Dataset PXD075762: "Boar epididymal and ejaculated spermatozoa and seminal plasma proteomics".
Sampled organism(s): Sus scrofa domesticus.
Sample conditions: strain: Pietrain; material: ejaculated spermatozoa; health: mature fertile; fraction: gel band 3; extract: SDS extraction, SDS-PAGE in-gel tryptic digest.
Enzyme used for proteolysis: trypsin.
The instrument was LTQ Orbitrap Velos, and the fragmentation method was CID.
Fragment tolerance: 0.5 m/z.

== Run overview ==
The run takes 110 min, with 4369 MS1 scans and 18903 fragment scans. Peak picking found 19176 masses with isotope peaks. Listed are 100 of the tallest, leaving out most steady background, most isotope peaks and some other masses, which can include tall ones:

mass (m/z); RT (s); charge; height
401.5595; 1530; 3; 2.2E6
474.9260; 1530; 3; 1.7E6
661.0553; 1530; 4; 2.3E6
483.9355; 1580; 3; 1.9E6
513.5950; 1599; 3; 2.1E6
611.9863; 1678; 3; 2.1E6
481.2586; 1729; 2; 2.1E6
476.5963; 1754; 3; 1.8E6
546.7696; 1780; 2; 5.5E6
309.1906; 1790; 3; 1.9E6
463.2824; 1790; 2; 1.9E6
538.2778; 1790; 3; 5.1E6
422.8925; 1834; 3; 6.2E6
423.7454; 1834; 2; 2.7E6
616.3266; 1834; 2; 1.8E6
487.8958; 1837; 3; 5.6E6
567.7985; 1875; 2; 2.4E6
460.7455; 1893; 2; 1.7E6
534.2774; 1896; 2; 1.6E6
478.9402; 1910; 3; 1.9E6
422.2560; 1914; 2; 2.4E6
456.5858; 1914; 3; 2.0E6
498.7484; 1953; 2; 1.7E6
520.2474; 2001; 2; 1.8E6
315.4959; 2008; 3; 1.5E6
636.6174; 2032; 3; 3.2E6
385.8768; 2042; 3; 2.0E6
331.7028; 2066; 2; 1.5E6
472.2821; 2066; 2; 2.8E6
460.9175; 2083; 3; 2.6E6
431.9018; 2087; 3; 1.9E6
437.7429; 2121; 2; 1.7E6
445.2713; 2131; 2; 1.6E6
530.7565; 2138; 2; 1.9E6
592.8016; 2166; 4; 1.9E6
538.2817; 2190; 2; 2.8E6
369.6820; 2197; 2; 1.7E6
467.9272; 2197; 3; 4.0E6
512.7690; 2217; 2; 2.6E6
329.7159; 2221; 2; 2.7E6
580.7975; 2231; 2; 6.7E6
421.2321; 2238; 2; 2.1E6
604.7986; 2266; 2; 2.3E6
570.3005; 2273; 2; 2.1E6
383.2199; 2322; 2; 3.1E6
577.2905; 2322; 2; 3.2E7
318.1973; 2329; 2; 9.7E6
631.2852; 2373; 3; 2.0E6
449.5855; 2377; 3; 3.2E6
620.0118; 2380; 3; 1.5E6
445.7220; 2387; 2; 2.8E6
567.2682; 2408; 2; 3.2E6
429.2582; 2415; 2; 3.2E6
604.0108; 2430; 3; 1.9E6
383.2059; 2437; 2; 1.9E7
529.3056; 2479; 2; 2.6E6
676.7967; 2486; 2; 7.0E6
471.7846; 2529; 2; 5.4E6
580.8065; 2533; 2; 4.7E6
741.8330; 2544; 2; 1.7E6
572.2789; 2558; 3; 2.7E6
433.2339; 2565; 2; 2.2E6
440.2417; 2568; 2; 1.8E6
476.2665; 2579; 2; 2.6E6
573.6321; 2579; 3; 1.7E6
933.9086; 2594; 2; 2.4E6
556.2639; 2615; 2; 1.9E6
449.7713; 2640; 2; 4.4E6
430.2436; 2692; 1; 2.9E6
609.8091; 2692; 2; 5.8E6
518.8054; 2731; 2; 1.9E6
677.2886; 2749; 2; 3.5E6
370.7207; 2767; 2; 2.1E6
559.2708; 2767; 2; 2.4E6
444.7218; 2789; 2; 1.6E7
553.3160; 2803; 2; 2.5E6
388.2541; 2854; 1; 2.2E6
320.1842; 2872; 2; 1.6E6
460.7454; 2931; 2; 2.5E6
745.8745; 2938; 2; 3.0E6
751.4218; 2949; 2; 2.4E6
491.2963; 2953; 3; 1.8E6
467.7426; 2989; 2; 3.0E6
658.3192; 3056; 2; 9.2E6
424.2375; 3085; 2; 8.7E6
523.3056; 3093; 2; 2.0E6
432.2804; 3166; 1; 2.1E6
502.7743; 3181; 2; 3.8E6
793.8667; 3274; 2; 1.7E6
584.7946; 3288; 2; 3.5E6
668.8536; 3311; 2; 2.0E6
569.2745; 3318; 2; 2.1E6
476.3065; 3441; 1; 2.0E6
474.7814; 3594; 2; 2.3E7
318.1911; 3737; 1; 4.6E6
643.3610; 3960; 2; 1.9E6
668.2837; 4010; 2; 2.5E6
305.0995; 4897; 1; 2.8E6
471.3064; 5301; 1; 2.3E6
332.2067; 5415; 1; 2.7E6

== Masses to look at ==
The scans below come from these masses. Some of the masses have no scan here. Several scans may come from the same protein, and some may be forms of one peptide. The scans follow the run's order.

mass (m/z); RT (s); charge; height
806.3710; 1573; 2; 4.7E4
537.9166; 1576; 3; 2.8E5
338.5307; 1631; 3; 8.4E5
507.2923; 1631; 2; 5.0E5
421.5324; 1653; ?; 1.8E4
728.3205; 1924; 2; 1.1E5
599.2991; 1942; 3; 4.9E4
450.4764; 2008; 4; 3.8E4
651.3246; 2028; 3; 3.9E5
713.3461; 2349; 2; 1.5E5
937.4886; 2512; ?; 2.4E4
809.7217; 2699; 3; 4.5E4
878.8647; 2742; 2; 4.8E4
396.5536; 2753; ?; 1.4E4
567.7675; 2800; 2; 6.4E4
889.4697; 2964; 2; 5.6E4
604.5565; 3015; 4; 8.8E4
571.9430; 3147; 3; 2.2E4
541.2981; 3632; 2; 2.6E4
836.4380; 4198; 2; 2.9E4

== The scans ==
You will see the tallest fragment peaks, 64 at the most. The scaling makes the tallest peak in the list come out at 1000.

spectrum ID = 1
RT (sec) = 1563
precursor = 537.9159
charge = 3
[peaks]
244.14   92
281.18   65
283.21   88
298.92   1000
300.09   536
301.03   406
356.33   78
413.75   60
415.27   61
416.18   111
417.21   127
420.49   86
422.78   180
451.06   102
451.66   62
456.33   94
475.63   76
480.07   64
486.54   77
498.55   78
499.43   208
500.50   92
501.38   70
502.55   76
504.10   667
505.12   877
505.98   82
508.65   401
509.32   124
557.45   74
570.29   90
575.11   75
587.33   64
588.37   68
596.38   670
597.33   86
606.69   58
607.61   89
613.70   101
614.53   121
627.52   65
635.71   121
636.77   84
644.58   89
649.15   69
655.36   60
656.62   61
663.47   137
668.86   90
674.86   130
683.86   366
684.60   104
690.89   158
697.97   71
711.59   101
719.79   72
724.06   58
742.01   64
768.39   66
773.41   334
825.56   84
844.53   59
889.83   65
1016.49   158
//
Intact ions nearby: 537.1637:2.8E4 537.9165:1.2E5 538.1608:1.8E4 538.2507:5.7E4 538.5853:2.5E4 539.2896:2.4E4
Proposed peptide: RGEDEGEAGDPPGLGR
Probability correct: 99%
Could also be: n/a
Peak annotations: 298.92: y6 2+ | 356.33: y7 2+ | 413.75: b8-H2O 2+ | 420.49: y9 2+ | 422.78: b8 2+ | 499.43: y5 | 500.50: y5 iso1 | 508.65: b10 2+ | 557.45: b11 2+ | 570.29: b5-NH3 | 587.33: b5 | 596.38: y6 | 597.33: y6 iso1 | 635.71: y13 2+ | 690.89: b14 2+ or y14-H2O 2+ | 711.59: y7 | 768.39: y8 | 773.41: b7 | 844.53: b8 | 1016.49: b10

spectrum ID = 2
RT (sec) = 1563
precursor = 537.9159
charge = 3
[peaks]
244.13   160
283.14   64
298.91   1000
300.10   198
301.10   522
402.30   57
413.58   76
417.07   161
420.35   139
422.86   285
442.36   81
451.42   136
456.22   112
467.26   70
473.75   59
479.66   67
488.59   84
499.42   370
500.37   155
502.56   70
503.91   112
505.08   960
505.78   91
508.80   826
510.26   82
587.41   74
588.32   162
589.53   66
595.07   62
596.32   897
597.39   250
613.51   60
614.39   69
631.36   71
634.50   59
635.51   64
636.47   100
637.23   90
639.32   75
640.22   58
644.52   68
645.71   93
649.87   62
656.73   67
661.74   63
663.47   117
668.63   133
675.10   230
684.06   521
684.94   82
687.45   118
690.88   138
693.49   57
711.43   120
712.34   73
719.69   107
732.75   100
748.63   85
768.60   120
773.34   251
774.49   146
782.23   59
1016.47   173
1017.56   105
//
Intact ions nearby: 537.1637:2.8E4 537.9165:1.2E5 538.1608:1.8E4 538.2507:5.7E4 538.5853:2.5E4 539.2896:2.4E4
The same precursor as scan 1 and at about the same time. Shared peaks include that scan's b10 2+, y5, y6, y6 2+, y7, y8, y9 2+ and y13 2+.
Proposed peptide: RGEDEGEAGDPPGLGR
Probability correct: 99%
Could also be: n/a
Peak annotations: 298.91: y6 2+ | 402.30: y4 | 420.35: y9 2+ | 422.86: b8 2+ | 442.36: b9-H2O 2+ | 451.42: b9 2+ | 499.42: y5 | 500.37: y5 iso1 | 508.80: b10 2+ | 587.41: b5 | 596.32: y6 | 597.39: y6 iso1 | 634.50: b13 2+ | 635.51: y13 2+ | 690.88: b14 2+ or y14-H2O 2+ | 693.49: y7-H2O | 711.43: y7 | 712.34: y7 iso1 | 768.60: y8 | 773.34: b7 | 774.49: b7 iso1 | 1016.47: b10 | 1017.56: b10 iso1

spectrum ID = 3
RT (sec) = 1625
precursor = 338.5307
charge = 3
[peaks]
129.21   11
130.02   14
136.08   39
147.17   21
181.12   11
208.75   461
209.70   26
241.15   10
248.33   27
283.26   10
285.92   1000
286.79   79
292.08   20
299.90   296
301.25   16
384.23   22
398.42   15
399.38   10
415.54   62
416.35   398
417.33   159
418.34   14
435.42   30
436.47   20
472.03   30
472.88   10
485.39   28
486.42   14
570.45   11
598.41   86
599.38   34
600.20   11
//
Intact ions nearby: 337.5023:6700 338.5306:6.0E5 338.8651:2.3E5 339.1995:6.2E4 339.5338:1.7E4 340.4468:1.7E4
Proposed peptide: ALHYLPATK
Probability correct: 99%
Could also be: n/a
Peak annotations: 136.08: imm Y | 147.17: y1 | 208.75: y4 2+ | 248.33: y2 | 299.90: b5 2+ | 415.54: y7 2+ | 416.35: y4 | 472.03: y8 2+ | 485.39: b4 | 598.41: b5 | 599.38: b5 iso1

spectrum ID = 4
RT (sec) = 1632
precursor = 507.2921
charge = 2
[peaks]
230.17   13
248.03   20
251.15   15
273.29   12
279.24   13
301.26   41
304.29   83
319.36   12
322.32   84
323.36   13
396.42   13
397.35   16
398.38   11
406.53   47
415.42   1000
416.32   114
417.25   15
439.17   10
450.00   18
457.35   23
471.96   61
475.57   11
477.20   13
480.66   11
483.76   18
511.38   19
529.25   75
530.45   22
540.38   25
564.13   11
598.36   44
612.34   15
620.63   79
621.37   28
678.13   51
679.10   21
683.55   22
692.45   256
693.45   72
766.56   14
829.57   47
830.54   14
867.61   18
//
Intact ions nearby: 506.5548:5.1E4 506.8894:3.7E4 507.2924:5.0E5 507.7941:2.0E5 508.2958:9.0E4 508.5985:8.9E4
Same neutral mass as scan 3, in a different charge state and at about the same time. Recurring here: that scan's b5, y2, y7 2+ and y8 2+.
Proposed peptide: ALHYLPATK
Probability correct: 99%
Could also be: n/a
Peak annotations: 248.03: y2 | 301.26: y3-H2O | 304.29: b3-H2O | 322.32: b3 | 415.42: y7 2+ | 457.35: a4 | 471.96: y8 2+ | 529.25: y5 | 530.45: y5 iso1 | 598.36: b5 | 692.45: y6 | 693.45: y6 iso1 | 829.57: y7 | 830.54: y7 iso1

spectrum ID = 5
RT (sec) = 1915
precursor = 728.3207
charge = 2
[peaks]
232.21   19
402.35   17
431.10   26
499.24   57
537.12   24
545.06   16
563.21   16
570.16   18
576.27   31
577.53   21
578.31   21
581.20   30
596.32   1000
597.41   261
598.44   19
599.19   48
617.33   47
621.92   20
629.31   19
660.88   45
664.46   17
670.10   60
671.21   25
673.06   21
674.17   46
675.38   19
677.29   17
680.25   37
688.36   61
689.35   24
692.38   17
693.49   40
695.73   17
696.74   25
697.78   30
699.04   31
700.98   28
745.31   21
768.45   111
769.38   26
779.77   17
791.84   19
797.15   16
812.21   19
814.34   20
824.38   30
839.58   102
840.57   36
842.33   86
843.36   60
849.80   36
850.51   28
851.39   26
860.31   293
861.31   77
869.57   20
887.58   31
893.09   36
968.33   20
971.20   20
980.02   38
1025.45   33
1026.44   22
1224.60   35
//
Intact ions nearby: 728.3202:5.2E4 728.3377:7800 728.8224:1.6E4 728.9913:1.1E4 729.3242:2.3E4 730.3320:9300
Against scan 1, this peptide measures about 156.10 Da lighter. Recurring here: that scan's y5, y6 and y8. Moved by the same mass: scan 1's b5 to 431.10 (b4 here), b7 to 617.33 (b6 here), b8 to 688.36 (b7 here), b10 to 860.31 (b9 here).
Proposed peptide: GEDEGEAGDPPGLGR
Probability correct: 99%
Could also be: n/a
Peak annotations: 232.21: y2 | 431.10: b4 | 499.24: y5 | 596.32: y6 | 597.41: y6 iso1 | 599.19: b6-H2O | 617.33: b6 | 688.36: b7 | 689.35: b7 iso1 | 693.49: y7-H2O | 745.31: b8 | 768.45: y8 | 769.38: y8 iso1 | 839.58: y9 | 840.57: y9 iso1 | 842.33: b9-H2O | 860.31: b9 | 861.31: b9 iso1 | 1025.45: y11 | 1224.60: b13

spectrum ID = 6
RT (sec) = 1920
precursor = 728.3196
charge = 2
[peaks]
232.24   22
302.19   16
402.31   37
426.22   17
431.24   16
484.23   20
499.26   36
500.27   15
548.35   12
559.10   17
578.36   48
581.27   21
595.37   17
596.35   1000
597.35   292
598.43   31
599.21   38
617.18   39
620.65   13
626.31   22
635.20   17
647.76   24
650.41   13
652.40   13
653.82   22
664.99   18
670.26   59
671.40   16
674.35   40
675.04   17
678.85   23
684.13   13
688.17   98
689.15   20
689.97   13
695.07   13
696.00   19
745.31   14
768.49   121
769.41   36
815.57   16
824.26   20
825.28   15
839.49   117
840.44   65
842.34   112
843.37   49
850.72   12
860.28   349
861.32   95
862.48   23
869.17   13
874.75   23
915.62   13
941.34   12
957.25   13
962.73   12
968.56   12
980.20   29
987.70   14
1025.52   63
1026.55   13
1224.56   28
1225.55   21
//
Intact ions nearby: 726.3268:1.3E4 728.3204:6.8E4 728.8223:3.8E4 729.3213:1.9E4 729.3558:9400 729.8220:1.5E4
The same precursor as scan 5 and at about the same time. Shared peaks include scan 5's b9, b13, y2, y5, y6, y8, y9 and y11.
Proposed peptide: GEDEGEAGDPPGLGR
Probability correct: 99%
Could also be: n/a
Peak annotations: 232.24: y2 | 402.31: y4 | 499.26: y5 | 500.27: y5 iso1 | 578.36: y6-H2O | 596.35: y6 | 597.35: y6 iso1 | 599.21: b6-H2O | 617.18: b6 | 626.31: y13-H2O 2+ | 670.26: b7-H2O | 671.40: b7-H2O iso1 | 688.17: b7 | 689.15: b7 iso1 | 745.31: b8 | 768.49: y8 | 769.41: y8 iso1 | 839.49: y9 | 840.44: y9 iso1 | 842.34: b9-H2O | 843.37: b9-H2O iso1 | 860.28: b9 | 861.32: b9 iso1 | 1025.52: y11 | 1026.55: y11 iso1 | 1224.56: b13 | 1225.55: b13 iso1

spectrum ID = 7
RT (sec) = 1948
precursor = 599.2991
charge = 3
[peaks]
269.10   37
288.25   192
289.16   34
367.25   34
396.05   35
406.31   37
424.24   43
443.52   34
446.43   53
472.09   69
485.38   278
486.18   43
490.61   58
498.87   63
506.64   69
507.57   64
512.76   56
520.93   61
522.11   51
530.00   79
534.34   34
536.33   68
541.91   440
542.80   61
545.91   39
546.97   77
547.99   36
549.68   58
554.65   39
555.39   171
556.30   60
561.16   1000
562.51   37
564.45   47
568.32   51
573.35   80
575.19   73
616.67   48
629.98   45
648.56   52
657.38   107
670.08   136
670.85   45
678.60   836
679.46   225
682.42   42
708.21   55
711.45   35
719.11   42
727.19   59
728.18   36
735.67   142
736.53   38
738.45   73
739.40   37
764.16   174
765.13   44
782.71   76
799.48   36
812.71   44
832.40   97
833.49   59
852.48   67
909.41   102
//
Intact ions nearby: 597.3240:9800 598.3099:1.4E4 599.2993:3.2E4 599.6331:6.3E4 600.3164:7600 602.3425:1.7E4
Proposed peptide: DGPGNPLRHNYEGTLR
Probability correct: 99%
Could also be: n/a
Peak annotations: 288.25: y2 | 446.43: y4 | 555.39: y15-H2O 3+ or y15-NH3 3+ | 561.16: y15 3+ | 678.60: y11 2+ | 735.67: y12 2+ | 738.45: y6 | 739.40: y6 iso1 | 764.16: y13 2+ | 832.40: y15-H2O 2+ or y15-NH3 2+ | 852.48: y7

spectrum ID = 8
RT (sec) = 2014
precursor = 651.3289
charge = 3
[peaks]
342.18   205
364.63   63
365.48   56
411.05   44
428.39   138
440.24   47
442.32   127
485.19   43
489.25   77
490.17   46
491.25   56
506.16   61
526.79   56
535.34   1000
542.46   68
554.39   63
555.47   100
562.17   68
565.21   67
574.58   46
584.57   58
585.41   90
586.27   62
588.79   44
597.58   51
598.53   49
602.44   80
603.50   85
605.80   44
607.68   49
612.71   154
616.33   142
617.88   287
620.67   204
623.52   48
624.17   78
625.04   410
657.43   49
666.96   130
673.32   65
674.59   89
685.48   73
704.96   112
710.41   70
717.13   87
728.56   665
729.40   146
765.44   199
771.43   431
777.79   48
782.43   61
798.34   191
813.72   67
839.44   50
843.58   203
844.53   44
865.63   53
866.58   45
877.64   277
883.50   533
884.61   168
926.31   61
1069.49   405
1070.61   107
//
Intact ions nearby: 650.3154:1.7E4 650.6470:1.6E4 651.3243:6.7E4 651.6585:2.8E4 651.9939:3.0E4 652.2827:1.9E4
Proposed peptide: TPAEKEQVPEDPAENLGK
Probability correct: 90%
Could also be: n/a
Peak annotations: 442.32: b8 2+ | 535.34: y10 2+ | 542.46: y5-H2O | 555.47: b10 2+ | 612.71: b11 2+ | 617.88: y17 3+ | 728.56: y7 | 729.40: y7 iso1 | 843.58: y8 | 844.53: y8 iso1 | 865.63: b8-H2O | 877.64: y16 2+ | 883.50: b8 | 884.61: b8 iso1 | 1069.49: y10 | 1070.61: y10 iso1

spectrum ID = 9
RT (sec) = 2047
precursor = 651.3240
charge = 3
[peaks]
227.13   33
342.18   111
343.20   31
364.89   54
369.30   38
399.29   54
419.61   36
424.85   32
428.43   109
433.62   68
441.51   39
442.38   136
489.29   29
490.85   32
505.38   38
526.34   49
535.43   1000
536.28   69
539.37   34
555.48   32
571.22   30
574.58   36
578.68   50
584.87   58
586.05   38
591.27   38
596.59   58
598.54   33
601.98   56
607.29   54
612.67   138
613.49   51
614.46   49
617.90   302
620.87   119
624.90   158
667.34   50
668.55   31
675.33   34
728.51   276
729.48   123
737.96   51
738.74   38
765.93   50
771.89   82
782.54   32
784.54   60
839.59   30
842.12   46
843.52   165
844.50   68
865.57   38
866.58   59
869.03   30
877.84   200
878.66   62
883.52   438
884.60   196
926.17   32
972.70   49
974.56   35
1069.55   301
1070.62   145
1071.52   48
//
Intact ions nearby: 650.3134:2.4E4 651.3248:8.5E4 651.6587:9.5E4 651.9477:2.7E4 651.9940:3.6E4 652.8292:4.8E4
The same precursor as scan 8. The peaks in common include that scan's b8 2+, b10 2+, y7, y8, y10, y10 2+, y16 2+ and y17 3+.
Proposed peptide: TPAEKEQVPEDPAENLGK
Probability correct: 99%
Could also be: n/a
Peak annotations: 399.29: b4 | 442.38: b8 2+ | 490.85: b9 2+ | 535.43: y10 2+ | 555.48: b10 2+ | 584.87: y11 2+ | 617.90: y17 3+ | 728.51: y7 | 729.48: y7 iso1 | 784.54: b7 | 842.12: y15 2+ | 843.52: y8 | 844.50: y8 iso1 | 865.57: b8-H2O | 877.84: y16 2+ | 883.52: b8 | 884.60: b8 iso1 | 926.17: y17 2+ | 1069.55: y10 | 1070.62: y10 iso1

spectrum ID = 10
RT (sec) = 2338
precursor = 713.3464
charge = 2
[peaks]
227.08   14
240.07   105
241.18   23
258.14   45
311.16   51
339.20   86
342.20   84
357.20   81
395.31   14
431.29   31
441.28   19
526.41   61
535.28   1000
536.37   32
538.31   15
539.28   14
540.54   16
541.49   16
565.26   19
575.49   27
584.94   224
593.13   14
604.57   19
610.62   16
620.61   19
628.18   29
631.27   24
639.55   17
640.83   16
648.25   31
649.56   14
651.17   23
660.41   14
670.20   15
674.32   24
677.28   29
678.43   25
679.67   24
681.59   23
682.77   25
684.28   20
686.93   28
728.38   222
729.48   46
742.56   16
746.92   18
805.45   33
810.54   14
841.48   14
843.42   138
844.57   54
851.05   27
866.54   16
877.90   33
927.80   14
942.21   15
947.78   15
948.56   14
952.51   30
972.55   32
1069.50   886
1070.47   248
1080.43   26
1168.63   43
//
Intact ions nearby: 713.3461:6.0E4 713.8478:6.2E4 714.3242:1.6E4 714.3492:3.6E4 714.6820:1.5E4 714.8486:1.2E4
Relative to scan 9, this peptide measures about 526.27 Da lighter. Recurring here: scan 9's y7, y8, y10, y10 2+ and y11 2+. Shifted by that mass: scan 9's b7 to 258.14 (b2 here), b8 to 357.20 (b3 here).
Proposed peptide: EQVPEDPAENLGK
Probability correct: 99%
Could also be: n/a
Peak annotations: 240.07: b2-H2O | 258.14: b2 | 339.20: b3-H2O | 357.20: b3 | 431.29: y4 | 535.28: y10 2+ | 584.94: y11 2+ | 631.27: y6 | 728.38: y7 | 729.48: y7 iso1 | 843.42: y8 | 844.57: y8 iso1 | 972.55: y9 | 1069.50: y10 | 1070.47: y10 iso1 | 1168.63: y11

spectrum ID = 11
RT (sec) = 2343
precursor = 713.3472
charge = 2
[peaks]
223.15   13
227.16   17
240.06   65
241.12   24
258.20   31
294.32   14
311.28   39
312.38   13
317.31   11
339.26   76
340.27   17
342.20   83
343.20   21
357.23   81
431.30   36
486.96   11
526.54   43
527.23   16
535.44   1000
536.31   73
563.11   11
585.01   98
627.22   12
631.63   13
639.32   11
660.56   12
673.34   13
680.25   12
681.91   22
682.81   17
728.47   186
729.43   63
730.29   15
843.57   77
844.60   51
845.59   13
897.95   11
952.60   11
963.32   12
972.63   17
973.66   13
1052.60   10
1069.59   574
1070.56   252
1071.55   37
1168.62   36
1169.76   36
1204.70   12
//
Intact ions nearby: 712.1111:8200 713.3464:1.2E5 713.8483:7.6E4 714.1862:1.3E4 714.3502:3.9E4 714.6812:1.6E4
Same precursor as scan 10 and at about the same time. Shared peaks include that scan's b3, y4, y7, y8, y10, y10 2+, y11 and y11 2+.
Proposed peptide: EQVPEDPAENLGK
Probability correct: 99%
Could also be: n/a
Peak annotations: 240.06: b2-H2O | 258.20: b2 | 317.31: y3 | 339.26: b3-H2O | 357.23: b3 | 431.30: y4 | 526.54: y10-H2O 2+ | 535.44: y10 2+ | 585.01: y11 2+ | 728.47: y7 | 729.43: y7 iso1 | 843.57: y8 | 844.60: y8 iso1 | 1069.59: y10 | 1070.56: y10 iso1 | 1168.62: y11

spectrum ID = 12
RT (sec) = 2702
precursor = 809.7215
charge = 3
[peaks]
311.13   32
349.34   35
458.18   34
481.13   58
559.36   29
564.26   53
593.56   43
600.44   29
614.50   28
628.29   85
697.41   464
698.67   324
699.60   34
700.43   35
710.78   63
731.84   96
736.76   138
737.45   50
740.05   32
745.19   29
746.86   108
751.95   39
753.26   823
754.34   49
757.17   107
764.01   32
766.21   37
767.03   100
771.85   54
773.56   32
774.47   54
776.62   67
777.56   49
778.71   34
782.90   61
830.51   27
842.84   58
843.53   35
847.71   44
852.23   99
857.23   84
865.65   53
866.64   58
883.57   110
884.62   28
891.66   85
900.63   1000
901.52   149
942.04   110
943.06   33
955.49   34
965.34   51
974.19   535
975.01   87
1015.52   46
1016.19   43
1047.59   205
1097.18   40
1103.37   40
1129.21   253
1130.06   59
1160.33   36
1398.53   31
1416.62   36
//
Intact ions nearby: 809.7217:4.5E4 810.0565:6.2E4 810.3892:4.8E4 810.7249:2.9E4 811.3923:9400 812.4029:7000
Proposed peptide: AVYM(ox)M(ox)PTEGDDSSKSVPLALQR
Probability correct: 99%
Could also be: n/a
Peak annotations: 349.34: y6 2+ | 481.13: b4 | 593.56: y11 2+ | 600.44: y5 | 628.29: b5 | 697.41: y6 | 698.67: y19 3+ | 736.76: y14 2+ | 753.26: y20 3+ | 852.23: y16 2+ | 857.23: b16-H2O 2+ or b16-NH3 2+ | 883.57: y8 | 884.62: y8 iso1 | 891.66: y17-H2O 2+ | 900.63: y17 2+ | 955.49: b8 | 974.19: y18 2+ | 1047.59: y19 2+ | 1129.21: y20 2+ | 1416.62: b13

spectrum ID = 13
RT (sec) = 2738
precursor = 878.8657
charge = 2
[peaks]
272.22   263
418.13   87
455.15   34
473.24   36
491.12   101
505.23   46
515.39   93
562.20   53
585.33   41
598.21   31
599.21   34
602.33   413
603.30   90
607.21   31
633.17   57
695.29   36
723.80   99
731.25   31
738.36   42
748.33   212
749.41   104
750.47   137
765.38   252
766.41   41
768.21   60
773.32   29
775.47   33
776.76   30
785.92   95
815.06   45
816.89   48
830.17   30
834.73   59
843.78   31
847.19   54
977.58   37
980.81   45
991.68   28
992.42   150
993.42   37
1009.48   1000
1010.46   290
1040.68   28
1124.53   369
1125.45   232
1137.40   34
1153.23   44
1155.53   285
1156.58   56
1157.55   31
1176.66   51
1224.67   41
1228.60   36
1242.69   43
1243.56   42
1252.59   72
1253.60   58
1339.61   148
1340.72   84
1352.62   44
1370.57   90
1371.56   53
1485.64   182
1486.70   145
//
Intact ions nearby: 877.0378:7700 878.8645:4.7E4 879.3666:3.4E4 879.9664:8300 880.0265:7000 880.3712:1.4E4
Proposed peptide: DAAC(cam)SQDPFYSQDPR
Probability correct: 99%
Could also be: n/a
Peak annotations: 272.22: y2 | 418.13: b4 | 505.23: b5 | 515.39: y4 | 585.33: y5-NH3 | 602.33: y5 | 603.30: y5 iso1 | 633.17: b6 | 731.25: b7-NH3 | 748.33: b7 | 749.41: b7 iso1 | 750.47: y12 2+ | 765.38: y6 | 766.41: y6 iso1 | 785.92: y13 2+ | 992.42: b9 | 993.42: b9 iso1 | 1009.48: y8 | 1010.46: y8 iso1 | 1124.53: y9 | 1125.45: y9 iso1 | 1137.40: b10-H2O | 1155.53: b10 | 1156.58: b10 iso1 | 1252.59: y10 | 1253.60: y10 iso1 | 1339.61: y11 | 1340.72: y11 iso1 | 1352.62: b12-H2O | 1370.57: b12 | 1371.56: b12 iso1 | 1485.64: b13 | 1486.70: b13 iso1

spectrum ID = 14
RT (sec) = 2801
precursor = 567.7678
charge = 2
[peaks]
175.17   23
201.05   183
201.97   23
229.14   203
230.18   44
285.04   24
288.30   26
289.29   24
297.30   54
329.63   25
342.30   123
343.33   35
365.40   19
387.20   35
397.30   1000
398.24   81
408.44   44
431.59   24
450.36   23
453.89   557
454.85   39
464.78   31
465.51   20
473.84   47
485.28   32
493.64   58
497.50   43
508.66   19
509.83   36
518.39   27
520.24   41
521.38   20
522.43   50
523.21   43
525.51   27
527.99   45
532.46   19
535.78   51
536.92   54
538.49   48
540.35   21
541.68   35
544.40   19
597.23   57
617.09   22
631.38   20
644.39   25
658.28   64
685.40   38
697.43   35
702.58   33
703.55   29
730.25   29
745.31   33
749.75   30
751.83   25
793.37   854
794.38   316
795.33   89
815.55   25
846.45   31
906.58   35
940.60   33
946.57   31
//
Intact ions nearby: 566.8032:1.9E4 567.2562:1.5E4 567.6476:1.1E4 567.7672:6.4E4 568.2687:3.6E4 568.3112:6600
Proposed peptide: DLLPVM(ox)C(cam)DR
Probability correct: 99%
Could also be: n/a
Peak annotations: 175.17: y1 | 201.05: a2 | 229.14: b2 | 342.30: b3 | 397.30: y6 2+ | 453.89: y7 2+ | 538.49: b5 | 597.23: y4 | 685.40: b6 | 793.37: y6 | 794.38: y6 iso1

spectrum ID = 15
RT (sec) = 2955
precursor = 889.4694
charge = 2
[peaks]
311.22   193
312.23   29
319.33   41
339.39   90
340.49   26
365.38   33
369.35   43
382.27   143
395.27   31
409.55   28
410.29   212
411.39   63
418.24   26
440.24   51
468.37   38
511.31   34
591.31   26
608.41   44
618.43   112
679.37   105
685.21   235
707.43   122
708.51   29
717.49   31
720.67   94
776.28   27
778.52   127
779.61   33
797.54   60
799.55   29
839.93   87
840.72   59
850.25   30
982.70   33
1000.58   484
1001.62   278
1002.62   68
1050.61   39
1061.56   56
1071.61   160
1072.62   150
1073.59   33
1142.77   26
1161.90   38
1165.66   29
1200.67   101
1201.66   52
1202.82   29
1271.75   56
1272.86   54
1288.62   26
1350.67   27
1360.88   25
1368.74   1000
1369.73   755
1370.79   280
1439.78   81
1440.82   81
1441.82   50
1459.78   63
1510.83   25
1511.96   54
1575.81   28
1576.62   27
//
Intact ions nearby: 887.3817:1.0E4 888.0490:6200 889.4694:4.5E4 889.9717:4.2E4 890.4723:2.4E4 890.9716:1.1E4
Proposed peptide: VPAAAPAEAPGEVSLVDGK
Probability correct: 99%
Could also be: n/a
Peak annotations: 311.22: a4 | 319.33: y3 | 339.39: b4 | 382.27: a5 | 410.29: b5 | 411.39: b5 iso1 | 418.24: y4 | 618.43: y6 | 679.37: a8 | 685.21: y14 2+ | 707.43: b8 | 708.51: b8 iso1 | 717.49: y7 | 720.67: y15 2+ | 778.52: b9 | 779.61: b9 iso1 | 839.93: y18 2+ | 982.70: y10-H2O | 1000.58: y10 | 1001.62: y10 iso1 | 1061.56: b12 | 1071.61: y11 | 1142.77: b13-H2O | 1200.67: y12 | 1201.66: y12 iso1 | 1271.75: y13 | 1272.86: y13 iso1 | 1350.67: y14-H2O | 1360.88: b15 | 1368.74: y14 | 1369.73: y14 iso1 | 1439.78: y15 | 1440.82: y15 iso1 | 1459.78: b16 | 1510.83: y16

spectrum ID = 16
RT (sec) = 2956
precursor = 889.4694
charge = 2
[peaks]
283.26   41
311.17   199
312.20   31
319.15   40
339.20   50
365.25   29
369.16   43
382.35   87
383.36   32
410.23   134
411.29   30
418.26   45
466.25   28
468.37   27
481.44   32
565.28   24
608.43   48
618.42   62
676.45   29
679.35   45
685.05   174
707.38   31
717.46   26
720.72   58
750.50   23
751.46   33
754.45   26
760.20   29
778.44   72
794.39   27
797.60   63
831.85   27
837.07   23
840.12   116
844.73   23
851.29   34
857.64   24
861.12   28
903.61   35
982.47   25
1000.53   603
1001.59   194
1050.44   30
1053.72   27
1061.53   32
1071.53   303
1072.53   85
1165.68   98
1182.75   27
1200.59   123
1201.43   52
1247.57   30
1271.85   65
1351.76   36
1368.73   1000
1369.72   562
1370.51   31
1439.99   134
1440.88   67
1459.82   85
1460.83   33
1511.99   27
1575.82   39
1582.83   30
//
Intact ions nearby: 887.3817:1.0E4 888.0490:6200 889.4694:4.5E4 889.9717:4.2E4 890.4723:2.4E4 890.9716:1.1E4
The same precursor as scan 15 and at about the same time. The peaks in common include that scan's y6, y7, y10, y11, y12, y14, y14 2+ and y18 2+.
Proposed peptide: VPAAAPAEAPGEVSLVDGK
Probability correct: 99%
Could also be: n/a
Peak annotations: 311.17: a4 | 319.15: y3 | 339.20: b4 | 382.35: a5 | 410.23: b5 | 411.29: b5 iso1 | 418.26: y4 | 618.42: y6 | 679.35: a8 | 685.05: y14 2+ | 707.38: b8 | 717.46: y7 | 750.50: a9 | 778.44: b9 | 840.12: y18 2+ | 903.61: y9 | 982.47: y10-H2O | 1000.53: y10 | 1001.59: y10 iso1 | 1061.53: b12 | 1071.53: y11 | 1072.53: y11 iso1 | 1200.59: y12 | 1201.43: y12 iso1 | 1247.57: b14 | 1351.76: y14-NH3 | 1368.73: y14 | 1369.72: y14 iso1 | 1459.82: b16 | 1460.83: b16 iso1

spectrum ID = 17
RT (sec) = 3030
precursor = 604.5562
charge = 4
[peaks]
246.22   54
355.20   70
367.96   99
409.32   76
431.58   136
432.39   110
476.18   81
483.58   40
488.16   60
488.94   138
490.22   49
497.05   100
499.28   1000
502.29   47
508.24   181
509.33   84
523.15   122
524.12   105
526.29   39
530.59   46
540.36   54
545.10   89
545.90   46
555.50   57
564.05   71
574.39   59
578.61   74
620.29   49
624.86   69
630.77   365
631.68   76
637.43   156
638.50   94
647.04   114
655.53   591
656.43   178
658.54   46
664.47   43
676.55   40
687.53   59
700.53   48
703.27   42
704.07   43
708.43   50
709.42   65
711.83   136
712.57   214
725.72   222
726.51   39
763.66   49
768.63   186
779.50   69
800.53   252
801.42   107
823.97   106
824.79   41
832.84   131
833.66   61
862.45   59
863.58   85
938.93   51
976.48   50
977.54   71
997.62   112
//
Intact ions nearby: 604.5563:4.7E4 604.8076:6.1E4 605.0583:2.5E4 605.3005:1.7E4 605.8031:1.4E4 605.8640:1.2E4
Proposed peptide: no reliable match

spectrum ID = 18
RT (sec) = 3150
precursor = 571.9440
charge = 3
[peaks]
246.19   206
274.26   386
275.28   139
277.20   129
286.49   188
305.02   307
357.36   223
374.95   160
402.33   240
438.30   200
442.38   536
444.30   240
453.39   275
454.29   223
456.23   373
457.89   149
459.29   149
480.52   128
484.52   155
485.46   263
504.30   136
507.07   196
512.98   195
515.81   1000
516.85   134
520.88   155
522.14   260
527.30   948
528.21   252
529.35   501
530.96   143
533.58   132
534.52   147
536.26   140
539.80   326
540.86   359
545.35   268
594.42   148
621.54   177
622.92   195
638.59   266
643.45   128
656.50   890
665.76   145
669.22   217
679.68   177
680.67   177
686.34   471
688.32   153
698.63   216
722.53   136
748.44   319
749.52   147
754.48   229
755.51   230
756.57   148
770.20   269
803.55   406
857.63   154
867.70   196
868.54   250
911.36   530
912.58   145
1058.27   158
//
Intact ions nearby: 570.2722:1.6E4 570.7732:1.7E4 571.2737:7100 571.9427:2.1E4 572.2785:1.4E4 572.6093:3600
Proposed peptide: AM(ox)EREDYFEGIPLK
Probability correct: 99%
Could also be: n/a
Peak annotations: 357.36: y3 | 374.95: b6 2+ | 402.33: y7 2+ | 453.39: y4-NH3 | 456.23: b7 2+ | 504.30: b4 | 527.30: y5 | 528.21: y5 iso1 | 594.42: b9 2+ | 622.92: b10 2+ | 656.50: y6 | 679.68: b11 2+ | 748.44: b6 or y12 2+ | 803.55: y7 | 911.36: b7

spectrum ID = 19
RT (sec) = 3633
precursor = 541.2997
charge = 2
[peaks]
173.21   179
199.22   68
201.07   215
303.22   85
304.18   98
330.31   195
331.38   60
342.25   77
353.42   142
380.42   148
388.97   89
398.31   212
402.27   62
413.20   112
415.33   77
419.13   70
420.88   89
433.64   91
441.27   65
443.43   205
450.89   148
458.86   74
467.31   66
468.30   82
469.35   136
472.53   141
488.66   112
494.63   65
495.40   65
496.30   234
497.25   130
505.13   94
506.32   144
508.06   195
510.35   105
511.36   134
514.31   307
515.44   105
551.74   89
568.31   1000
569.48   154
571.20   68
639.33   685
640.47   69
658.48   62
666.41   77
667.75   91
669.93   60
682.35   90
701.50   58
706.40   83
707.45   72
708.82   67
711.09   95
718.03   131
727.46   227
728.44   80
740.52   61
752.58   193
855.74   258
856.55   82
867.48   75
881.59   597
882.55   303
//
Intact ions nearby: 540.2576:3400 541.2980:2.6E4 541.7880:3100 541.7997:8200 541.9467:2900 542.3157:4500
Proposed peptide: TVELAGLELH
Probability correct: 99%
Could also be: n/a
Peak annotations: 173.21: a2 | 201.07: b2 | 330.31: b3 | 398.31: y3 | 415.33: a4 | 441.27: y8 2+ | 443.43: b4 | 496.30: b5-H2O | 511.36: y4 | 514.31: b5 | 515.44: b5 iso1 | 568.31: y5 | 569.48: y5 iso1 | 571.20: b6 | 639.33: y6 | 640.47: y6 iso1 | 666.41: b7-H2O | 752.58: y7 | 881.59: y8 | 882.55: y8 iso1

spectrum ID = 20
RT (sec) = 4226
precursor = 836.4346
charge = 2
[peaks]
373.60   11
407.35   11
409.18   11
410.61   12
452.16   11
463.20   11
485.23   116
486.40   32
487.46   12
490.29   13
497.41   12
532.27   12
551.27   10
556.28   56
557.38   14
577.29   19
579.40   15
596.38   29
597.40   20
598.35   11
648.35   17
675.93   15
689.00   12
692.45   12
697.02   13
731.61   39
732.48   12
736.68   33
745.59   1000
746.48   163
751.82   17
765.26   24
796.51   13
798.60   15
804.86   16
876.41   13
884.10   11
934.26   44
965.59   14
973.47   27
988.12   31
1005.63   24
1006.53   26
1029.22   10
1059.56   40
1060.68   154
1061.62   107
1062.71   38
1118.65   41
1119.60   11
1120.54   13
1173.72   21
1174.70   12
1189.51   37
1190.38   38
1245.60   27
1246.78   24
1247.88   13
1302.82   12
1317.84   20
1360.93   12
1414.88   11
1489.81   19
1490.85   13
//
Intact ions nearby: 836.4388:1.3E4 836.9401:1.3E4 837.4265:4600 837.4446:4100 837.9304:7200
Proposed peptide: no confident match

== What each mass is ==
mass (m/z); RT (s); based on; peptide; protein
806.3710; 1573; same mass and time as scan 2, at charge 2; RGEDEGEAGDPPGLGR; CLMN
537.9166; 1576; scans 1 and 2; RGEDEGEAGDPPGLGR; CLMN
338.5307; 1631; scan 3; ALHYLPATK; IL4I1
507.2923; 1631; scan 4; ALHYLPATK; IL4I1
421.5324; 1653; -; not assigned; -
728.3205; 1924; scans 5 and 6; GEDEGEAGDPPGLGR; CLMN
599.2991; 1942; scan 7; DGPGNPLRHNYEGTLR; USP7
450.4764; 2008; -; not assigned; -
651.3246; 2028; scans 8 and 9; TPAEKEQVPEDPAENLGK; CLMN
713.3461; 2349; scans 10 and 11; EQVPEDPAENLGK; CLMN
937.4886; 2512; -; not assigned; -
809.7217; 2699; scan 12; AVYM(ox)M(ox)PTEGDDSSKSVPLALQR; USP7
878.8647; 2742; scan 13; DAAC(cam)SQDPFYSQDPR; CLMN
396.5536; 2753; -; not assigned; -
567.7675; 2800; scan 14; DLLPVM(ox)C(cam)DR; USP7
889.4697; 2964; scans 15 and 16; VPAAAPAEAPGEVSLVDGK; CLMN
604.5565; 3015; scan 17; not assigned; -
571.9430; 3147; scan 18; AM(ox)EREDYFEGIPLK; CLMN
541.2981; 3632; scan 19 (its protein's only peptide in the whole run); TVELAGLELH; SLC9B1 (rests on one peptide)
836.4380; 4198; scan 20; not assigned; -

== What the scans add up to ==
- Scans 1, 2, 5, 6, 8, 9, 10, 11, 13, 15, 16 and 18: 7 peptides of Calmin (CLMN, A0A8D1V7X1). These scans cover residues 435-449, 484-502, 556-569, 597-614 and 677-692 of its 1135 residues.
- Scans 7, 12 and 14: 3 peptides of Ubiquitin carboxyl-terminal hydrolase 7 (USP7, F1RKZ6). These scans cover residues 248-269, 722-730 and 854-869 of its 1109 residues.